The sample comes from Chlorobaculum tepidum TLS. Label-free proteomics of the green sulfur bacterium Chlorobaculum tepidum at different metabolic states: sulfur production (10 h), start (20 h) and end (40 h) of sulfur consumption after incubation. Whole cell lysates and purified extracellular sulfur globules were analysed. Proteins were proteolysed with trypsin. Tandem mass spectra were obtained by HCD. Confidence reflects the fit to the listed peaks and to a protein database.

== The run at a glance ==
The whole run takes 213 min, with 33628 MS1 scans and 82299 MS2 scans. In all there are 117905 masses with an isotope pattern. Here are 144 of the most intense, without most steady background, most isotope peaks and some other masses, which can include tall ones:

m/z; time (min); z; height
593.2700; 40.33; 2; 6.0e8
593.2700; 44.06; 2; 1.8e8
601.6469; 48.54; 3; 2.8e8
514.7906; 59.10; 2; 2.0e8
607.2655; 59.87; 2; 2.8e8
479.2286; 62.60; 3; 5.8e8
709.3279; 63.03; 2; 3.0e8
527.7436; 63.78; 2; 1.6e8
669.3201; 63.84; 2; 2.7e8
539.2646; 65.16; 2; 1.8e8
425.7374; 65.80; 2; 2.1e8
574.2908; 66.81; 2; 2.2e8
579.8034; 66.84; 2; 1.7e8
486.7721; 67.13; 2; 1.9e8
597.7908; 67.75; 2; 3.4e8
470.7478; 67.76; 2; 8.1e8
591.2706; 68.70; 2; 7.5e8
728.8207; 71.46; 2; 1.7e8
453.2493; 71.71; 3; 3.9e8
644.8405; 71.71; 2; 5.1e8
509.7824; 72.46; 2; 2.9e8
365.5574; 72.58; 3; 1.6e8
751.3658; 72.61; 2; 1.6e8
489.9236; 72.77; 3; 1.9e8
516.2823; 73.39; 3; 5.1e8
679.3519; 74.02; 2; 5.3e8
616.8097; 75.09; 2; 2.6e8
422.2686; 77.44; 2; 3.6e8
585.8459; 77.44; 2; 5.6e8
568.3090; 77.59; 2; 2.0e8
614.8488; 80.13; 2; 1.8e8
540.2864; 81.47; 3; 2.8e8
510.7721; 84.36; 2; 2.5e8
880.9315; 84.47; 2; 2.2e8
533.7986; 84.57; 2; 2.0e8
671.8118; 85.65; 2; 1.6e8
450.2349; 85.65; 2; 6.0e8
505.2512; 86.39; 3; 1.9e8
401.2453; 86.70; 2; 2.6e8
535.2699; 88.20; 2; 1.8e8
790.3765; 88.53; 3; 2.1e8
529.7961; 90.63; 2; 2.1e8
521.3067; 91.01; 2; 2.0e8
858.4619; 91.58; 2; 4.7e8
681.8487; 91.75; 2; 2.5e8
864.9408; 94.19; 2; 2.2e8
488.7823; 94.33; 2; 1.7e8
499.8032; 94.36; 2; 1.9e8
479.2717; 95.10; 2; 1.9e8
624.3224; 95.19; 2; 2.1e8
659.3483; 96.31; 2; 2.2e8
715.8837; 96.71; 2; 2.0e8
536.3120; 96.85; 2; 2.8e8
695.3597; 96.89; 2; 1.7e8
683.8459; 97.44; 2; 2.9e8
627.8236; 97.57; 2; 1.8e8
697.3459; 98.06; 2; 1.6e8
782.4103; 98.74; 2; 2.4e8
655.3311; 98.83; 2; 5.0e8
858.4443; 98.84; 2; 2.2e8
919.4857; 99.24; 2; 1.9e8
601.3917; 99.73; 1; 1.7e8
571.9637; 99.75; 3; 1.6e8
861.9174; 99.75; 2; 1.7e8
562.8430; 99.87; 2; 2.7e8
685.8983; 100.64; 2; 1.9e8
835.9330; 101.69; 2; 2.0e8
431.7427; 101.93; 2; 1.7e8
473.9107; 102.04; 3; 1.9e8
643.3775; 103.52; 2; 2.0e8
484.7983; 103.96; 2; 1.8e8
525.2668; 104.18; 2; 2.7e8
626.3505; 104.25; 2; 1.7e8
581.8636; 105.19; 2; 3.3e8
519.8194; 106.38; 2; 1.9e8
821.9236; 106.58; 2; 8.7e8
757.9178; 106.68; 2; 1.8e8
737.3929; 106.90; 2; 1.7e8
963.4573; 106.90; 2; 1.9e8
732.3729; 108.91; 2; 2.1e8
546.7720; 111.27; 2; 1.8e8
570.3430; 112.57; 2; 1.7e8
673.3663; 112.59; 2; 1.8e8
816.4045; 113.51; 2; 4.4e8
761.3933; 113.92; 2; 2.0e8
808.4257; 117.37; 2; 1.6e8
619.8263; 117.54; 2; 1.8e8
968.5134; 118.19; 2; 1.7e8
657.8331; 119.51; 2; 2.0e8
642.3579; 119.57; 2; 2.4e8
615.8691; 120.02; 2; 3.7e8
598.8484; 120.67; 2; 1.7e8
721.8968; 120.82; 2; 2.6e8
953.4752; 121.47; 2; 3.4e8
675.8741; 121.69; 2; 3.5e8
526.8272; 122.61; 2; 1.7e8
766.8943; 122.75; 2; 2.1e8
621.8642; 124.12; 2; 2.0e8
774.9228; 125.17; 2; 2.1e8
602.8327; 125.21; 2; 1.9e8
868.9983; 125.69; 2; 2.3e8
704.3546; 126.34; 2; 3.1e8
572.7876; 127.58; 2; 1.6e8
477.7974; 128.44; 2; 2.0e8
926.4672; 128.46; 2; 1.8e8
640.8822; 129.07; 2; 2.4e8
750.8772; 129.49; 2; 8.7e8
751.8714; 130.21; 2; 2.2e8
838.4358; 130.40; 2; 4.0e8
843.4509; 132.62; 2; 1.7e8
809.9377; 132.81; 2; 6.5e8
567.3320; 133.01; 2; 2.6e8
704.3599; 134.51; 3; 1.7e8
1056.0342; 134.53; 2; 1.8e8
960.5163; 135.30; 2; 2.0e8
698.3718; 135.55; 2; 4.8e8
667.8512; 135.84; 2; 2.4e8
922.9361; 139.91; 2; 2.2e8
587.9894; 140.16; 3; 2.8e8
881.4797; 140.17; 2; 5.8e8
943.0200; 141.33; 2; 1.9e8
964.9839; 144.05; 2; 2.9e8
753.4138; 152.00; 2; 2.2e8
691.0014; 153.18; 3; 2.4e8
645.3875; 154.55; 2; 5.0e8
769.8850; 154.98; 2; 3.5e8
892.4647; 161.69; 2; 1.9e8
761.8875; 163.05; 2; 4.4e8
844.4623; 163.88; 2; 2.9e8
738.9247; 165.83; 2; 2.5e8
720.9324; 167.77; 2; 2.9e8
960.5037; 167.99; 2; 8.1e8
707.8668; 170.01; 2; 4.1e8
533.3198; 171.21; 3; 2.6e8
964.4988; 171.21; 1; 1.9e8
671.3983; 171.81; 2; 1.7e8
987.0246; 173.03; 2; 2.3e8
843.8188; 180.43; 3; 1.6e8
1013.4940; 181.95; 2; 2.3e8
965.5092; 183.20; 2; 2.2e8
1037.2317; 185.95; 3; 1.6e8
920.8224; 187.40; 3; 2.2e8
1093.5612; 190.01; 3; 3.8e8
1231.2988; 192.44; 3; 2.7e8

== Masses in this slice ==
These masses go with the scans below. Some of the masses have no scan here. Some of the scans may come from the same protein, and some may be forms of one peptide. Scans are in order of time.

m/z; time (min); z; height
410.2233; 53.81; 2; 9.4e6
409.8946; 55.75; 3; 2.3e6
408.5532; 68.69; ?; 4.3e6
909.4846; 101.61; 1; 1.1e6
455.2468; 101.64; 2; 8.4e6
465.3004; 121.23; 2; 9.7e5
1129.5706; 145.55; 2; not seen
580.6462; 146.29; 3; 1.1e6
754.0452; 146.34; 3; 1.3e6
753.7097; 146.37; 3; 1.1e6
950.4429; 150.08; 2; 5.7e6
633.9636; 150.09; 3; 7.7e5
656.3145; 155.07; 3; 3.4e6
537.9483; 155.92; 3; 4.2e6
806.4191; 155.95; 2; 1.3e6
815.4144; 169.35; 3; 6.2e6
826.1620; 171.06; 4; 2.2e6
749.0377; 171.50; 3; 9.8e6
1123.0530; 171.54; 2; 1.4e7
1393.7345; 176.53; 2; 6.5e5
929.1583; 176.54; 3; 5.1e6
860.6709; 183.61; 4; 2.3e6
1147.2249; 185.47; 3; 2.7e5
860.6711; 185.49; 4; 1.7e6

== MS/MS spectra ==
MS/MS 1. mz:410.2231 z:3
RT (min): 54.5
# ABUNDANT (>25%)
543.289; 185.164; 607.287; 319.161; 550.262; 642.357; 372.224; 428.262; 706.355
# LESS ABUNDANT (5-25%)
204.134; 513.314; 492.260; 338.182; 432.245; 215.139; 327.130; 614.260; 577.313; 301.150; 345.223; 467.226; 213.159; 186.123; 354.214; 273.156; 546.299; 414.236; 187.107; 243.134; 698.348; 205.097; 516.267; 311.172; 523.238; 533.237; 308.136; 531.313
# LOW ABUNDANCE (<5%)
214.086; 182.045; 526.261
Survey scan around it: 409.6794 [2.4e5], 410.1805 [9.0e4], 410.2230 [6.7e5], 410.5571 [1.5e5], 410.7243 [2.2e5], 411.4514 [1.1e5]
Proposed peptide: SGKVPGGDVIN[Deamidated]GK
Estimated confidence: near certain, 99%
Next best: none found
Ion assignments: y2 204.134, y3 319.161, y4 432.245, y5 531.313, b3 273.156, b4 372.224, b8 698.348, y2-H2O 186.123, y2-NH3 187.107, y3-H2O 301.150, y4-H2O 414.236, b4-H2O 354.214

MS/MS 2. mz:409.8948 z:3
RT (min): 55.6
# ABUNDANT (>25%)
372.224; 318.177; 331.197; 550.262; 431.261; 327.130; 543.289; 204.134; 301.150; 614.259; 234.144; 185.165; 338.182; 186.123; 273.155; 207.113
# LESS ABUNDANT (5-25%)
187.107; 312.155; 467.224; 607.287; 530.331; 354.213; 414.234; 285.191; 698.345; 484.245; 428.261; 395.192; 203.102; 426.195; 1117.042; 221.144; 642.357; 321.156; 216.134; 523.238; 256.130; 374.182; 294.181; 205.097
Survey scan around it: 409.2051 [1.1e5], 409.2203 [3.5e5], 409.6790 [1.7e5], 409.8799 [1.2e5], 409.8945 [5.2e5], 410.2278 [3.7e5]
Against scan 1, the neutral mass is about 0.98 Da lighter. Recurring here: that scan's b3, b4, b8 and y2. Shifted by that mass: that scan's y3 to 318.177, y4 to 431.261, y5 to 530.331.
Proposed peptide: SGKVPGGDVINGK
Estimated confidence: near certain, 99%
Next best: none found
Ion assignments: y2 204.134, y3 318.177, y4 431.261, y4++ 216.134, y5 530.331, b3 273.155, b4 372.224, b8 698.345, y2-H2O 186.123, y2-NH3 187.107, y3-NH3 301.150, y4-NH3 414.234, b3-NH3 256.130, b4-H2O 354.213, internal GKV 285.191, internal PGGD 327.130, internal PGGDV 426.195

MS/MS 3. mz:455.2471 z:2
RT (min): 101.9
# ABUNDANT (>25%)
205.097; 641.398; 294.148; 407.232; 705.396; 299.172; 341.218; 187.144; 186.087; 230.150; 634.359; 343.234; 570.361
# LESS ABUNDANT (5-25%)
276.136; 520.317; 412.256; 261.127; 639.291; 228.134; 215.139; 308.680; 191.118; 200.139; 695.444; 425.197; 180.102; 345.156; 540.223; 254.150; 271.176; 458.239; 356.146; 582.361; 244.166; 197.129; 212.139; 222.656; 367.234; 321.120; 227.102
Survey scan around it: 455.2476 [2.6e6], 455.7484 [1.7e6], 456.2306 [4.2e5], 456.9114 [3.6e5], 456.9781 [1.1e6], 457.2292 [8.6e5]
Proposed peptide: GFANILM[Oxidation]K
Estimated confidence: near certain, 99%
Next best: none found
Ion assignments: y2 294.148, y3 407.232, y4 520.317, y5 634.359, y6 705.396, b2 205.097, b3 276.136, y2-CH4SO 230.150, y3-CH4SO 343.234, y5-CH4SO 570.361, y6-CH4SO 641.398, internal ANI 299.172, internal NIL 341.218, internal ANIL 412.256

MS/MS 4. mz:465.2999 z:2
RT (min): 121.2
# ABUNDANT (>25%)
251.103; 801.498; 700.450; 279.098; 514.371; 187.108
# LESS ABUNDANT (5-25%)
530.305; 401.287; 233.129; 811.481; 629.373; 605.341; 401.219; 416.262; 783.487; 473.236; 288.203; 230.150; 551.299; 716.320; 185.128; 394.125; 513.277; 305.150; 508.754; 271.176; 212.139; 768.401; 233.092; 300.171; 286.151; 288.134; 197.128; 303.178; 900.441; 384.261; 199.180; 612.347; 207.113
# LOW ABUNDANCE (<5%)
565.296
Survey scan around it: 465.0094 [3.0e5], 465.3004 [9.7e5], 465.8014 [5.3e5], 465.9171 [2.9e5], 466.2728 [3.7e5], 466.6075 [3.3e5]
Proposed peptide: KTWLLLR
Estimated confidence: near certain, 99%
Next best: none found
Ion assignments: y2 288.203, y3 401.287, y4 514.371, y5 700.450, y6 801.498, b2 230.150, y2-NH3 271.176, y3-NH3 384.261, y6-H2O 783.487, b2-H2O 212.139, internal TW 288.134, internal WL 300.171, internal TWL 401.219

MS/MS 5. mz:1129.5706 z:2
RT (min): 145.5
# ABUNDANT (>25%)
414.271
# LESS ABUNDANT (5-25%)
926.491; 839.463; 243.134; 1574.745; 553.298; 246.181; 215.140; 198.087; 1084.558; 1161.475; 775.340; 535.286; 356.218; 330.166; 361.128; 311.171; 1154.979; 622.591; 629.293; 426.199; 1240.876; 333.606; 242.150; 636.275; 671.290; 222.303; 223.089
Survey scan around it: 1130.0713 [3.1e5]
Proposed peptide: ELLQSIFDNNGTSPDNVPAVK
Estimated confidence: very likely, 90%
Next best: none found
Ion assignments: y2 246.181, y4 414.271, y8 839.463, y9 926.491, y11 1084.558, y15 1574.745, b2 243.134, b3 356.218, b5-H2O 553.298, a2 215.140, internal LQ 242.150, internal NVP 311.171, internal PDNV 426.199

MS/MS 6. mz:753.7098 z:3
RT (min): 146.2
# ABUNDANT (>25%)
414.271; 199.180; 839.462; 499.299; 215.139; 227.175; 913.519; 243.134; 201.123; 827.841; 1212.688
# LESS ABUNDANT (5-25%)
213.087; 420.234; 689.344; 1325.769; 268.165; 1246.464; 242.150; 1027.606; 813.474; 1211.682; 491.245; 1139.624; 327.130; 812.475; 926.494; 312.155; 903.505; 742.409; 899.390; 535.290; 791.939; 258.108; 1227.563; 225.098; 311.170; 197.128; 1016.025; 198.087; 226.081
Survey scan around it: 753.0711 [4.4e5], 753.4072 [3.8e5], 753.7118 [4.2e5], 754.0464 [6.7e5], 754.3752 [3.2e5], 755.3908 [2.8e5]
Against scan 5, this peptide measures about 0.98 Da heavier. The peaks in common include that scan's b2, y4, y8 and y9.
Proposed peptide: ELLQSIFDNN[Deamidated]GTSPDNVPAVK
Estimated confidence: likely, 70%
Next best: ELLQSIFDN[Deamidated]NGTSPDNVPAVK - long shot, 15%; anything else - long shot, 15%
Ion assignments for the leading candidate: y4 414.271, y7 742.409, y8 839.462, y8++ 420.234, y9 926.494, b2 243.134, a2 215.139, internal VPA 268.165, internal NVP 311.170, internal PDN 327.130

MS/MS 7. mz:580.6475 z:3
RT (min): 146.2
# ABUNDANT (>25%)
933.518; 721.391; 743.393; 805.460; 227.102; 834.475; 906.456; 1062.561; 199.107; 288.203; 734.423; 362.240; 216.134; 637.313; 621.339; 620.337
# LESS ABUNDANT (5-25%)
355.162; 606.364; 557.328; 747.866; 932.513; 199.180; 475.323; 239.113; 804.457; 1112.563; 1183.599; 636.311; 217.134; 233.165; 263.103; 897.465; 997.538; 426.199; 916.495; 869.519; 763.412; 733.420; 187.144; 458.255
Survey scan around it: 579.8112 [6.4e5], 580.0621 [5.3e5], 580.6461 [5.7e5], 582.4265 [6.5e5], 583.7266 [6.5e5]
Proposed peptide: KDVTIADYLDMISKK
Estimated confidence: near certain, 99%
Next best: none found
Ion assignments: y3 362.240, y4 475.323, y5 606.364, y6 721.391, y7 834.475, y8 997.538, y9 1112.563, y10 1183.599, b5 557.328, b7 743.393, b8 906.456, b2-NH3 227.102, a2 216.134

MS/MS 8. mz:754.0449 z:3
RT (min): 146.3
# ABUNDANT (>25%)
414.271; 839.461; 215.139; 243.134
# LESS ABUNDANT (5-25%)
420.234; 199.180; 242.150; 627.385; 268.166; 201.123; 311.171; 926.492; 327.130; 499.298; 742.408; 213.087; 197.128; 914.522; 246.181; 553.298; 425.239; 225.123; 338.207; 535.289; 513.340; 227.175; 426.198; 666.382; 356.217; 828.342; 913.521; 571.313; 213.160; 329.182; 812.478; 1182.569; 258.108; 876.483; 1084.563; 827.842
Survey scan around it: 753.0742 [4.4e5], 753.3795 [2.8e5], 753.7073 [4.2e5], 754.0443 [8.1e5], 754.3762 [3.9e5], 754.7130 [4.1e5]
Proposed peptide: ELLQSIFDNN[Deamidated]GTSPDNVPAVK with an M+1 precursor
Estimated confidence: likely, 75%
Next best: ELLQSIFDN[Deamidated]NGTSPDNVPAVK with an M+1 precursor - long shot, 10%
Ion assignments for the leading candidate: y2 246.181, y4 414.271, y5 513.340, y6 627.385, y7 742.408, y8 839.461, y8++ 420.234, y9 926.492, y11 1084.563, b2 243.134, b3 356.217, b5 571.313, y12-NH3 1182.569, b2-H2O 225.123, b3-H2O 338.207, b5-H2O 553.298, b6-H2O 666.382, a2 215.139, internal VP 197.128, internal LL-CO 199.180, internal SI 201.123, internal PD 213.087, internal LL 227.175, internal LQ 242.150, internal VPA 268.166, internal NVP 311.171, internal PDN 327.130, internal LQS 329.182, internal PDNV 426.198

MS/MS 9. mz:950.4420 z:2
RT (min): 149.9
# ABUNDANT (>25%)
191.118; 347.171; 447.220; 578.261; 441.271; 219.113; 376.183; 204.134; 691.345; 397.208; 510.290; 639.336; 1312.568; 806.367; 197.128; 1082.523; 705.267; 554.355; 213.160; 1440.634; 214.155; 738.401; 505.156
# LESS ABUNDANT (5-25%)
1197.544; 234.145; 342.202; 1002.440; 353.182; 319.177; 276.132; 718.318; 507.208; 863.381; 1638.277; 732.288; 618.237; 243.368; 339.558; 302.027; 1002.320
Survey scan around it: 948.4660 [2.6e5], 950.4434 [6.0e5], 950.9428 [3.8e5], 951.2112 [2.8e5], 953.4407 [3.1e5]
Proposed peptide: AFQIQDDYLDIMAGDGK
Estimated confidence: near certain, 99%
Next best: none found
Ion assignments: y2 204.134, y4 376.183, y5 447.220, y6 578.261, y7 691.345, y8 806.367, y10 1082.523, y11 1197.544, y12 1312.568, y13 1440.634, b2 219.113, b3 347.171, a2 191.118, a3 319.177, internal FQ 276.132, internal LDI 342.202, internal DDYL 507.208

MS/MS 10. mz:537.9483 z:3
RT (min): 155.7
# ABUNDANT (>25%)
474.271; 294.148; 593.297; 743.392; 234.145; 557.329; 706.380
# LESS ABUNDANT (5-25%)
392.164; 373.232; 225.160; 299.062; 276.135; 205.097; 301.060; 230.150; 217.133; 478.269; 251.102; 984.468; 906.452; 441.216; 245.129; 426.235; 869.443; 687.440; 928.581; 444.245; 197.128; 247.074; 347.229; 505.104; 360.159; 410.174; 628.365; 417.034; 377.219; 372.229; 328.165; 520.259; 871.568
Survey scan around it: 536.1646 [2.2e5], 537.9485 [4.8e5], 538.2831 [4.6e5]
Against scan 7, the neutral mass is about 128.10 Da lighter. The peaks in common include scan 7's b5, b7 and b8. Shifted by that mass: scan 7's y3 to 234.145 (y2 here), y4 to 347.229 (y3 here), y5 to 478.269 (y4 here), y6 to 593.297 (y5 here), y7 to 706.380 (y6 here).
Proposed peptide: KDVTIADYLDMISK
Estimated confidence: near certain, 99%
Next best: none found
Ion assignments: y2 234.145, y3 347.229, y4 478.269, y5 593.297, y6 706.380, y7 869.443, y8 984.468, b4 444.245, b5 557.329, b6 628.365, b7 743.392, b8 906.452, b4-H2O 426.235, internal LDM 360.159

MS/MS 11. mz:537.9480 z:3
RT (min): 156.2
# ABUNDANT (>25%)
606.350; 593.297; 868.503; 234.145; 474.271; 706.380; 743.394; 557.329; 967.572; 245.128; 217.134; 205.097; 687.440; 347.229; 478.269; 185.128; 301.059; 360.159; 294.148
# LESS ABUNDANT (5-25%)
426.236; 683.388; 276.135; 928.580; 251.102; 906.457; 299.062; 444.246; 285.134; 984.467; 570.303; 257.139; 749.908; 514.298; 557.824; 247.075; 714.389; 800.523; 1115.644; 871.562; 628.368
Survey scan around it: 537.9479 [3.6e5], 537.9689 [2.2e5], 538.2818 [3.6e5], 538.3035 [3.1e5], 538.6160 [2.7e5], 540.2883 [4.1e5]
The same precursor as scan 10. Shared peaks include that scan's b7, b8, y2, y3, y4, y5, y6 and y8.
Proposed peptide: KDVTIADYLDMISK
Estimated confidence: near certain, 99%
Next best: none found
Ion assignments: y2 234.145, y3 347.229, y4 478.269, y5 593.297, y6 706.380, y8 984.467, b4 444.246, b5 557.329, b6 628.368, b7 743.394, b8 906.457, b4-H2O 426.236, internal LDM 360.159
Looks chimeric with: FGALIQSVLK, charge 2, m/z 538.33; its peaks: b2 205.097, b3 276.135, y6 687.440, y7 800.523, y8 871.562, y9 928.580

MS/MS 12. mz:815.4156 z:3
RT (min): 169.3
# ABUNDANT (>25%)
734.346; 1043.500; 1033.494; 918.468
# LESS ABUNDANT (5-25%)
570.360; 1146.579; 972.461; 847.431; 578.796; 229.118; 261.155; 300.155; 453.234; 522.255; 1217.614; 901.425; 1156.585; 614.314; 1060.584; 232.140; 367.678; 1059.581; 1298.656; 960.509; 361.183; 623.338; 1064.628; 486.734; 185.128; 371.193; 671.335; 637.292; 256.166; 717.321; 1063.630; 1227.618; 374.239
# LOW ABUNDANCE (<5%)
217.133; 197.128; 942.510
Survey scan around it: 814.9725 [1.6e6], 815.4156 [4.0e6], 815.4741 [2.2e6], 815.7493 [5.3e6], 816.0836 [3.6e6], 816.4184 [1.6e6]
Proposed peptide: AKINEDTEAALAALDALPFEEGR
Estimated confidence: near certain, 99%
Next best: none found
Ion assignments: y2 232.140, y3 361.183, y5 637.292, y6 734.346, y6++ 367.678, y7 847.431, y8 918.468, y9 1033.494, y10 1146.579, y11 1217.614, b6 671.335, b8 901.425, b9 972.461, b9++ 486.734, b10 1043.500, b10++ 522.255, b11 1156.585, b11++ 578.796, b12 1227.618, b12++ 614.314, b13 1298.656, y6-NH3 717.321, internal AL 185.128, internal LD 229.118, internal AAL 256.166, internal ALD 300.155, internal AALD 371.193

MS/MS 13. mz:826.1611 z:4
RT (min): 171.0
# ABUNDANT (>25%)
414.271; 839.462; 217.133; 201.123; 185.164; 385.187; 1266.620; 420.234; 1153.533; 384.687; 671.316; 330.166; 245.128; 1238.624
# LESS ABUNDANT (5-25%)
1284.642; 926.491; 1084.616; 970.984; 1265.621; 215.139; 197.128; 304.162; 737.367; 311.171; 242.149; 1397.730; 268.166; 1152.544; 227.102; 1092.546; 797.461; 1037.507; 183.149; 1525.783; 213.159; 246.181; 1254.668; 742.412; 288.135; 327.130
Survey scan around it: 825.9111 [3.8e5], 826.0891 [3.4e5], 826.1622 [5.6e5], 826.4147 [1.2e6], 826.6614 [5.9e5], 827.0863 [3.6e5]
Proposed peptide: SLELAEGADRELLQSIFDNN[Deamidated]GTSPDNVPAVK with an M+1 precursor
Estimated confidence: likely, 75%
Next best: SLELAEGADRELLQSIFDN[Deamidated]NGTSPDNVPAVK with an M+1 precursor - long shot, 15%
Ion assignments for the leading candidate: y2 246.181, y4 414.271, y7 742.412, y8 839.462, y8++ 420.234, y9 926.491, y23++ 1265.621, b2 201.123, b3 330.166, b12 1284.642, b13 1397.730, b14 1525.783, b12-H2O 1266.620, internal VP 197.128, internal LQ 242.149, internal VPA 268.166, internal NVP 311.171, internal PDN 327.130

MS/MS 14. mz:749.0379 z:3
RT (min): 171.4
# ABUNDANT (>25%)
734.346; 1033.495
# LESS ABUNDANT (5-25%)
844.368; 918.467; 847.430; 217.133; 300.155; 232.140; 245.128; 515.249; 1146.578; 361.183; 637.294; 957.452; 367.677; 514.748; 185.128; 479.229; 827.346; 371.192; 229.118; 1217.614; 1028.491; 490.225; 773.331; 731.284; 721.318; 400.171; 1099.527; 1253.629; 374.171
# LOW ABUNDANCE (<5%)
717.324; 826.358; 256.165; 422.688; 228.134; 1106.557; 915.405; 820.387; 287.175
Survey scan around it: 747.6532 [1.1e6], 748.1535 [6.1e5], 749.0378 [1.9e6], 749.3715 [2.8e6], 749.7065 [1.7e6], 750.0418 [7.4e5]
Relative to scan 12, this peptide measures about 199.13 Da lighter. Shared peaks include that scan's y5, y6, y6++, y7, y8, y9, y10 and y11. Moved by the same mass: scan 12's b9 to 773.331 (b7 here), b10 to 844.368 (b8 here), b11 to 957.452 (b9 here), b12 to 1028.491 (b10 here), b13 to 1099.527 (b11 here).
Proposed peptide: INEDTEAALAALDALPFEEGR
Estimated confidence: near certain, 99%
Next best: none found
Ion assignments: y2 232.140, y3 361.183, y4 490.225, y5 637.294, y6 734.346, y6++ 367.677, y7 847.430, y8 918.467, y9 1033.495, y10 1146.578, y11 1217.614, b2 228.134, b7 773.331, b8 844.368, b9 957.452, b10 1028.491, b11 1099.527, y6-NH3 717.324, b8-H2O 826.358, b8-NH3 827.346, internal AL 185.128, internal PF-CO 217.133, internal LD 229.118, internal PF 245.128, internal AAL 256.165, internal ALD 300.155, internal AALD 371.192, internal PFE 374.171

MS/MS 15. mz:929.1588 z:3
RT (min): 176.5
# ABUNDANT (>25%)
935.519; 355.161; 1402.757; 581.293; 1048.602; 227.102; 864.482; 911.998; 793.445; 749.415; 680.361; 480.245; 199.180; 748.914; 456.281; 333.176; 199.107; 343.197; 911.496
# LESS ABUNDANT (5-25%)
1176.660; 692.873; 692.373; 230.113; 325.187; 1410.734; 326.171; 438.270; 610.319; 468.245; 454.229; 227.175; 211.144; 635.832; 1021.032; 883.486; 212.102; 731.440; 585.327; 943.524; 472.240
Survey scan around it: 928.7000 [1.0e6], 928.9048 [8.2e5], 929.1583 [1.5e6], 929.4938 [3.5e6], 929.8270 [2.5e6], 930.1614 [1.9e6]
Proposed peptide: LISAALEAGGVAGDGTPEQIAALVTFGEK
Estimated confidence: very likely, 90%
Next best: none found
Ion assignments: y3 333.176, y4 480.245, y5 581.293, y6 680.361, y7 793.445, y8 864.482, y9 935.519, y10 1048.602, y11 1176.660, y13 1402.757, b2 227.175, b5 456.281, b10 883.486, y13-H2O++ 692.873, b5-H2O 438.270, a2 199.180, internal TP 199.107, internal SAA-H2O 212.102, internal PE 227.102, internal SAA 230.113, internal ISAA 343.197, internal PEQ 355.161, internal PEQI 468.245, internal PEQIAA 610.319

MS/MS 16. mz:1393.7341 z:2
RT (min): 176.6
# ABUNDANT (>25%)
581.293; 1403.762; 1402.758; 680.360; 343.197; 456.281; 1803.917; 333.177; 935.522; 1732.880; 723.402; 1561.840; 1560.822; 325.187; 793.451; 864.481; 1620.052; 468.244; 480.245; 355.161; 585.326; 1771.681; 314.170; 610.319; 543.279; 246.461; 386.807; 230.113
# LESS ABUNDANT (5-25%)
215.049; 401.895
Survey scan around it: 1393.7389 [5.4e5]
Proposed peptide: LISAALEAGGVAGDGTPEQIAALVTFGEK with an M+1 precursor
Estimated confidence: very likely, 90%
Next best: none found
Ion assignments: y3 333.177, y4 480.245, y5 581.293, y6 680.360, y7 793.451, y8 864.481, y9 935.522, y13 1402.758, y15 1560.822, y17 1732.880, y18 1803.917, b5 456.281, internal SAA 230.113, internal ALE 314.170, internal ISAA 343.197, internal PEQ 355.161, internal PEQI 468.244, internal PEQIAA 610.319, y13 M+1 1403.762

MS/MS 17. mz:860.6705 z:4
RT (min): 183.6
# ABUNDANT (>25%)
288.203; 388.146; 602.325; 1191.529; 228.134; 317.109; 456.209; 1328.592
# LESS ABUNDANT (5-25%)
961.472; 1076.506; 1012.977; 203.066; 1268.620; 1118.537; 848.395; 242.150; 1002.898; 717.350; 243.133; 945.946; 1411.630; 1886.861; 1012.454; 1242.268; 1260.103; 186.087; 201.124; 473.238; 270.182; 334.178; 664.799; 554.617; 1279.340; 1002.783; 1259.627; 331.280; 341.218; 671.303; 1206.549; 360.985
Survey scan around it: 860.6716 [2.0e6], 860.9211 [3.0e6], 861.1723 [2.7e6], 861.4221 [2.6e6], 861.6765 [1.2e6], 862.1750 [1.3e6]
Proposed peptide: SDNALGVALGIEVLHNFTLM[Oxidation]HDDIMDQADLR
Estimated confidence: very likely, 90%
Next best: none found
Ion assignments: y2 288.203, y5 602.325, y6 717.350, y7 848.395, y8 961.472, y9 1076.506, y10 1191.529, y11 1328.592, y11++ 664.799, b2 203.066, b3 317.109, b4 388.146, y12-CH4SO 1411.630, y16-CH4SO 1886.861, y20-NH3++ 1206.549, internal NA 186.087, internal GVA 228.134, internal ALG 242.150, internal IE 243.133, internal LGV 270.182, internal ALGV 341.218

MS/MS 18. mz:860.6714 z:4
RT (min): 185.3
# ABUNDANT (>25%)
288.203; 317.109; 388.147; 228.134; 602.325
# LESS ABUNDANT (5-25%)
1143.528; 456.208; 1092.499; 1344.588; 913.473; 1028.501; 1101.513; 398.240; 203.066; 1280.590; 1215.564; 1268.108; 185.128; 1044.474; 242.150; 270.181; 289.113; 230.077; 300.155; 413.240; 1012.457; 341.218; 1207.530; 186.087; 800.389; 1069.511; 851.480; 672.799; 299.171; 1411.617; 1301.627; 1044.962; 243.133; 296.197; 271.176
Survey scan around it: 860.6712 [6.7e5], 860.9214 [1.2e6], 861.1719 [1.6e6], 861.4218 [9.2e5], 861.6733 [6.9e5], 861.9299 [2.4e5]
The same precursor as scan 17, but 2 min later. A modification may sit on another residue here, which would move the fragments between the two sites. Shared peaks include scan 17's b2, b3, b4, y2 and y5.
Proposed peptide: SDNALGVALGIEVLHNFTLMHDDIM[Oxidation]DQADLR
Estimated confidence: very likely, 90%
Next best: none found
Ion assignments: y2 288.203, y5 602.325, y9 1092.499, y10 1207.530, y11 1344.588, y11++ 672.799, y17++ 1044.474, b2 203.066, b3 317.109, b4 388.147, y2-NH3 271.176, y7-CH4SO 800.389, y8-CH4SO 913.473, y9-CH4SO 1028.501, y10-CH4SO 1143.528, y11-CH4SO 1280.590, a3 289.113, internal AL 185.128, internal NA 186.087, internal GVA 228.134, internal DN 230.077, internal ALG 242.150, internal IE 243.133, internal LGV 270.181, internal NAL 299.171, internal GIE 300.155, internal ALGV 341.218, internal LGIE 413.240

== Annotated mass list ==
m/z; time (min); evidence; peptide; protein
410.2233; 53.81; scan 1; SGKVPGGDVIN[Deamidated]GK; Isoprenyl synthetase (Q8KFR6)
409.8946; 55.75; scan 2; SGKVPGGDVINGK; Isoprenyl synthetase (Q8KFR6)
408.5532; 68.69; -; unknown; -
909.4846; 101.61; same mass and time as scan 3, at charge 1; GFANILM[Oxidation]K; Isoprenyl synthetase (Q8KFR6)
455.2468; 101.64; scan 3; GFANILM[Oxidation]K; Isoprenyl synthetase (Q8KFR6)
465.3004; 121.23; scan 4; KTWLLLR; Isoprenyl synthetase (Q8KFR6)
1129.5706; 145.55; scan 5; ELLQSIFDNNGTSPDNVPAVK; Isoprenyl synthetase (Q8KFR6)
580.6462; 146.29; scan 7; KDVTIADYLDMISKK; Isoprenyl synthetase (Q8KFR6)
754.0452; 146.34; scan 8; ELLQSIFDNN[Deamidated]GTSPDNVPAVK with an M+1 precursor (uncertain); Isoprenyl synthetase (Q8KFR6)
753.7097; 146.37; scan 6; ELLQSIFDNN[Deamidated]GTSPDNVPAVK (uncertain); Isoprenyl synthetase (Q8KFR6)
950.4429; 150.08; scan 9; AFQIQDDYLDIMAGDGK; Isoprenyl synthetase (Q8KFR6)
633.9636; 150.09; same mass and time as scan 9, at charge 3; AFQIQDDYLDIMAGDGK; Isoprenyl synthetase (Q8KFR6)
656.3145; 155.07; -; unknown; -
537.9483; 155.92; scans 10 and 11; KDVTIADYLDMISK; Isoprenyl synthetase (Q8KFR6)
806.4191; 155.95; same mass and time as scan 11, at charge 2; KDVTIADYLDMISK; Isoprenyl synthetase (Q8KFR6)
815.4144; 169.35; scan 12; AKINEDTEAALAALDALPFEEGR; Isoprenyl synthetase (Q8KFR6)
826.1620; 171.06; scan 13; SLELAEGADRELLQSIFDNN[Deamidated]GTSPDNVPAVK with an M+1 precursor (uncertain); Isoprenyl synthetase (Q8KFR6)
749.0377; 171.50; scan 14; INEDTEAALAALDALPFEEGR; Isoprenyl synthetase (Q8KFR6)
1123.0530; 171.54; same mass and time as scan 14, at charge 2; INEDTEAALAALDALPFEEGR; Isoprenyl synthetase (Q8KFR6)
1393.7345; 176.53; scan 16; LISAALEAGGVAGDGTPEQIAALVTFGEK with an M+1 precursor; Isoprenyl synthetase (Q8KFR6)
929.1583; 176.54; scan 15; LISAALEAGGVAGDGTPEQIAALVTFGEK; Isoprenyl synthetase (Q8KFR6)
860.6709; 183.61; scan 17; SDNALGVALGIEVLHNFTLM[Oxidation]HDDIMDQADLR; Isoprenyl synthetase (Q8KFR6)
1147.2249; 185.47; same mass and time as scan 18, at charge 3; SDNALGVALGIEVLHNFTLMHDDIM[Oxidation]DQADLR; Isoprenyl synthetase (Q8KFR6)
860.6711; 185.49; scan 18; SDNALGVALGIEVLHNFTLMHDDIM[Oxidation]DQADLR; Isoprenyl synthetase (Q8KFR6)

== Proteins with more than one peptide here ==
- Scans 1, 2, 3, 4, 5, 6, 7, 8, 9, 10, 11, 12, 13, 14, 15, 16, 17 and 18: 12 peptides of Isoprenyl synthetase (CT0256, Q8KFR6). These scans cover residues 68-98, 164-178, 182-210, 214-281, 295-317 and 322-329 of its 332 residues.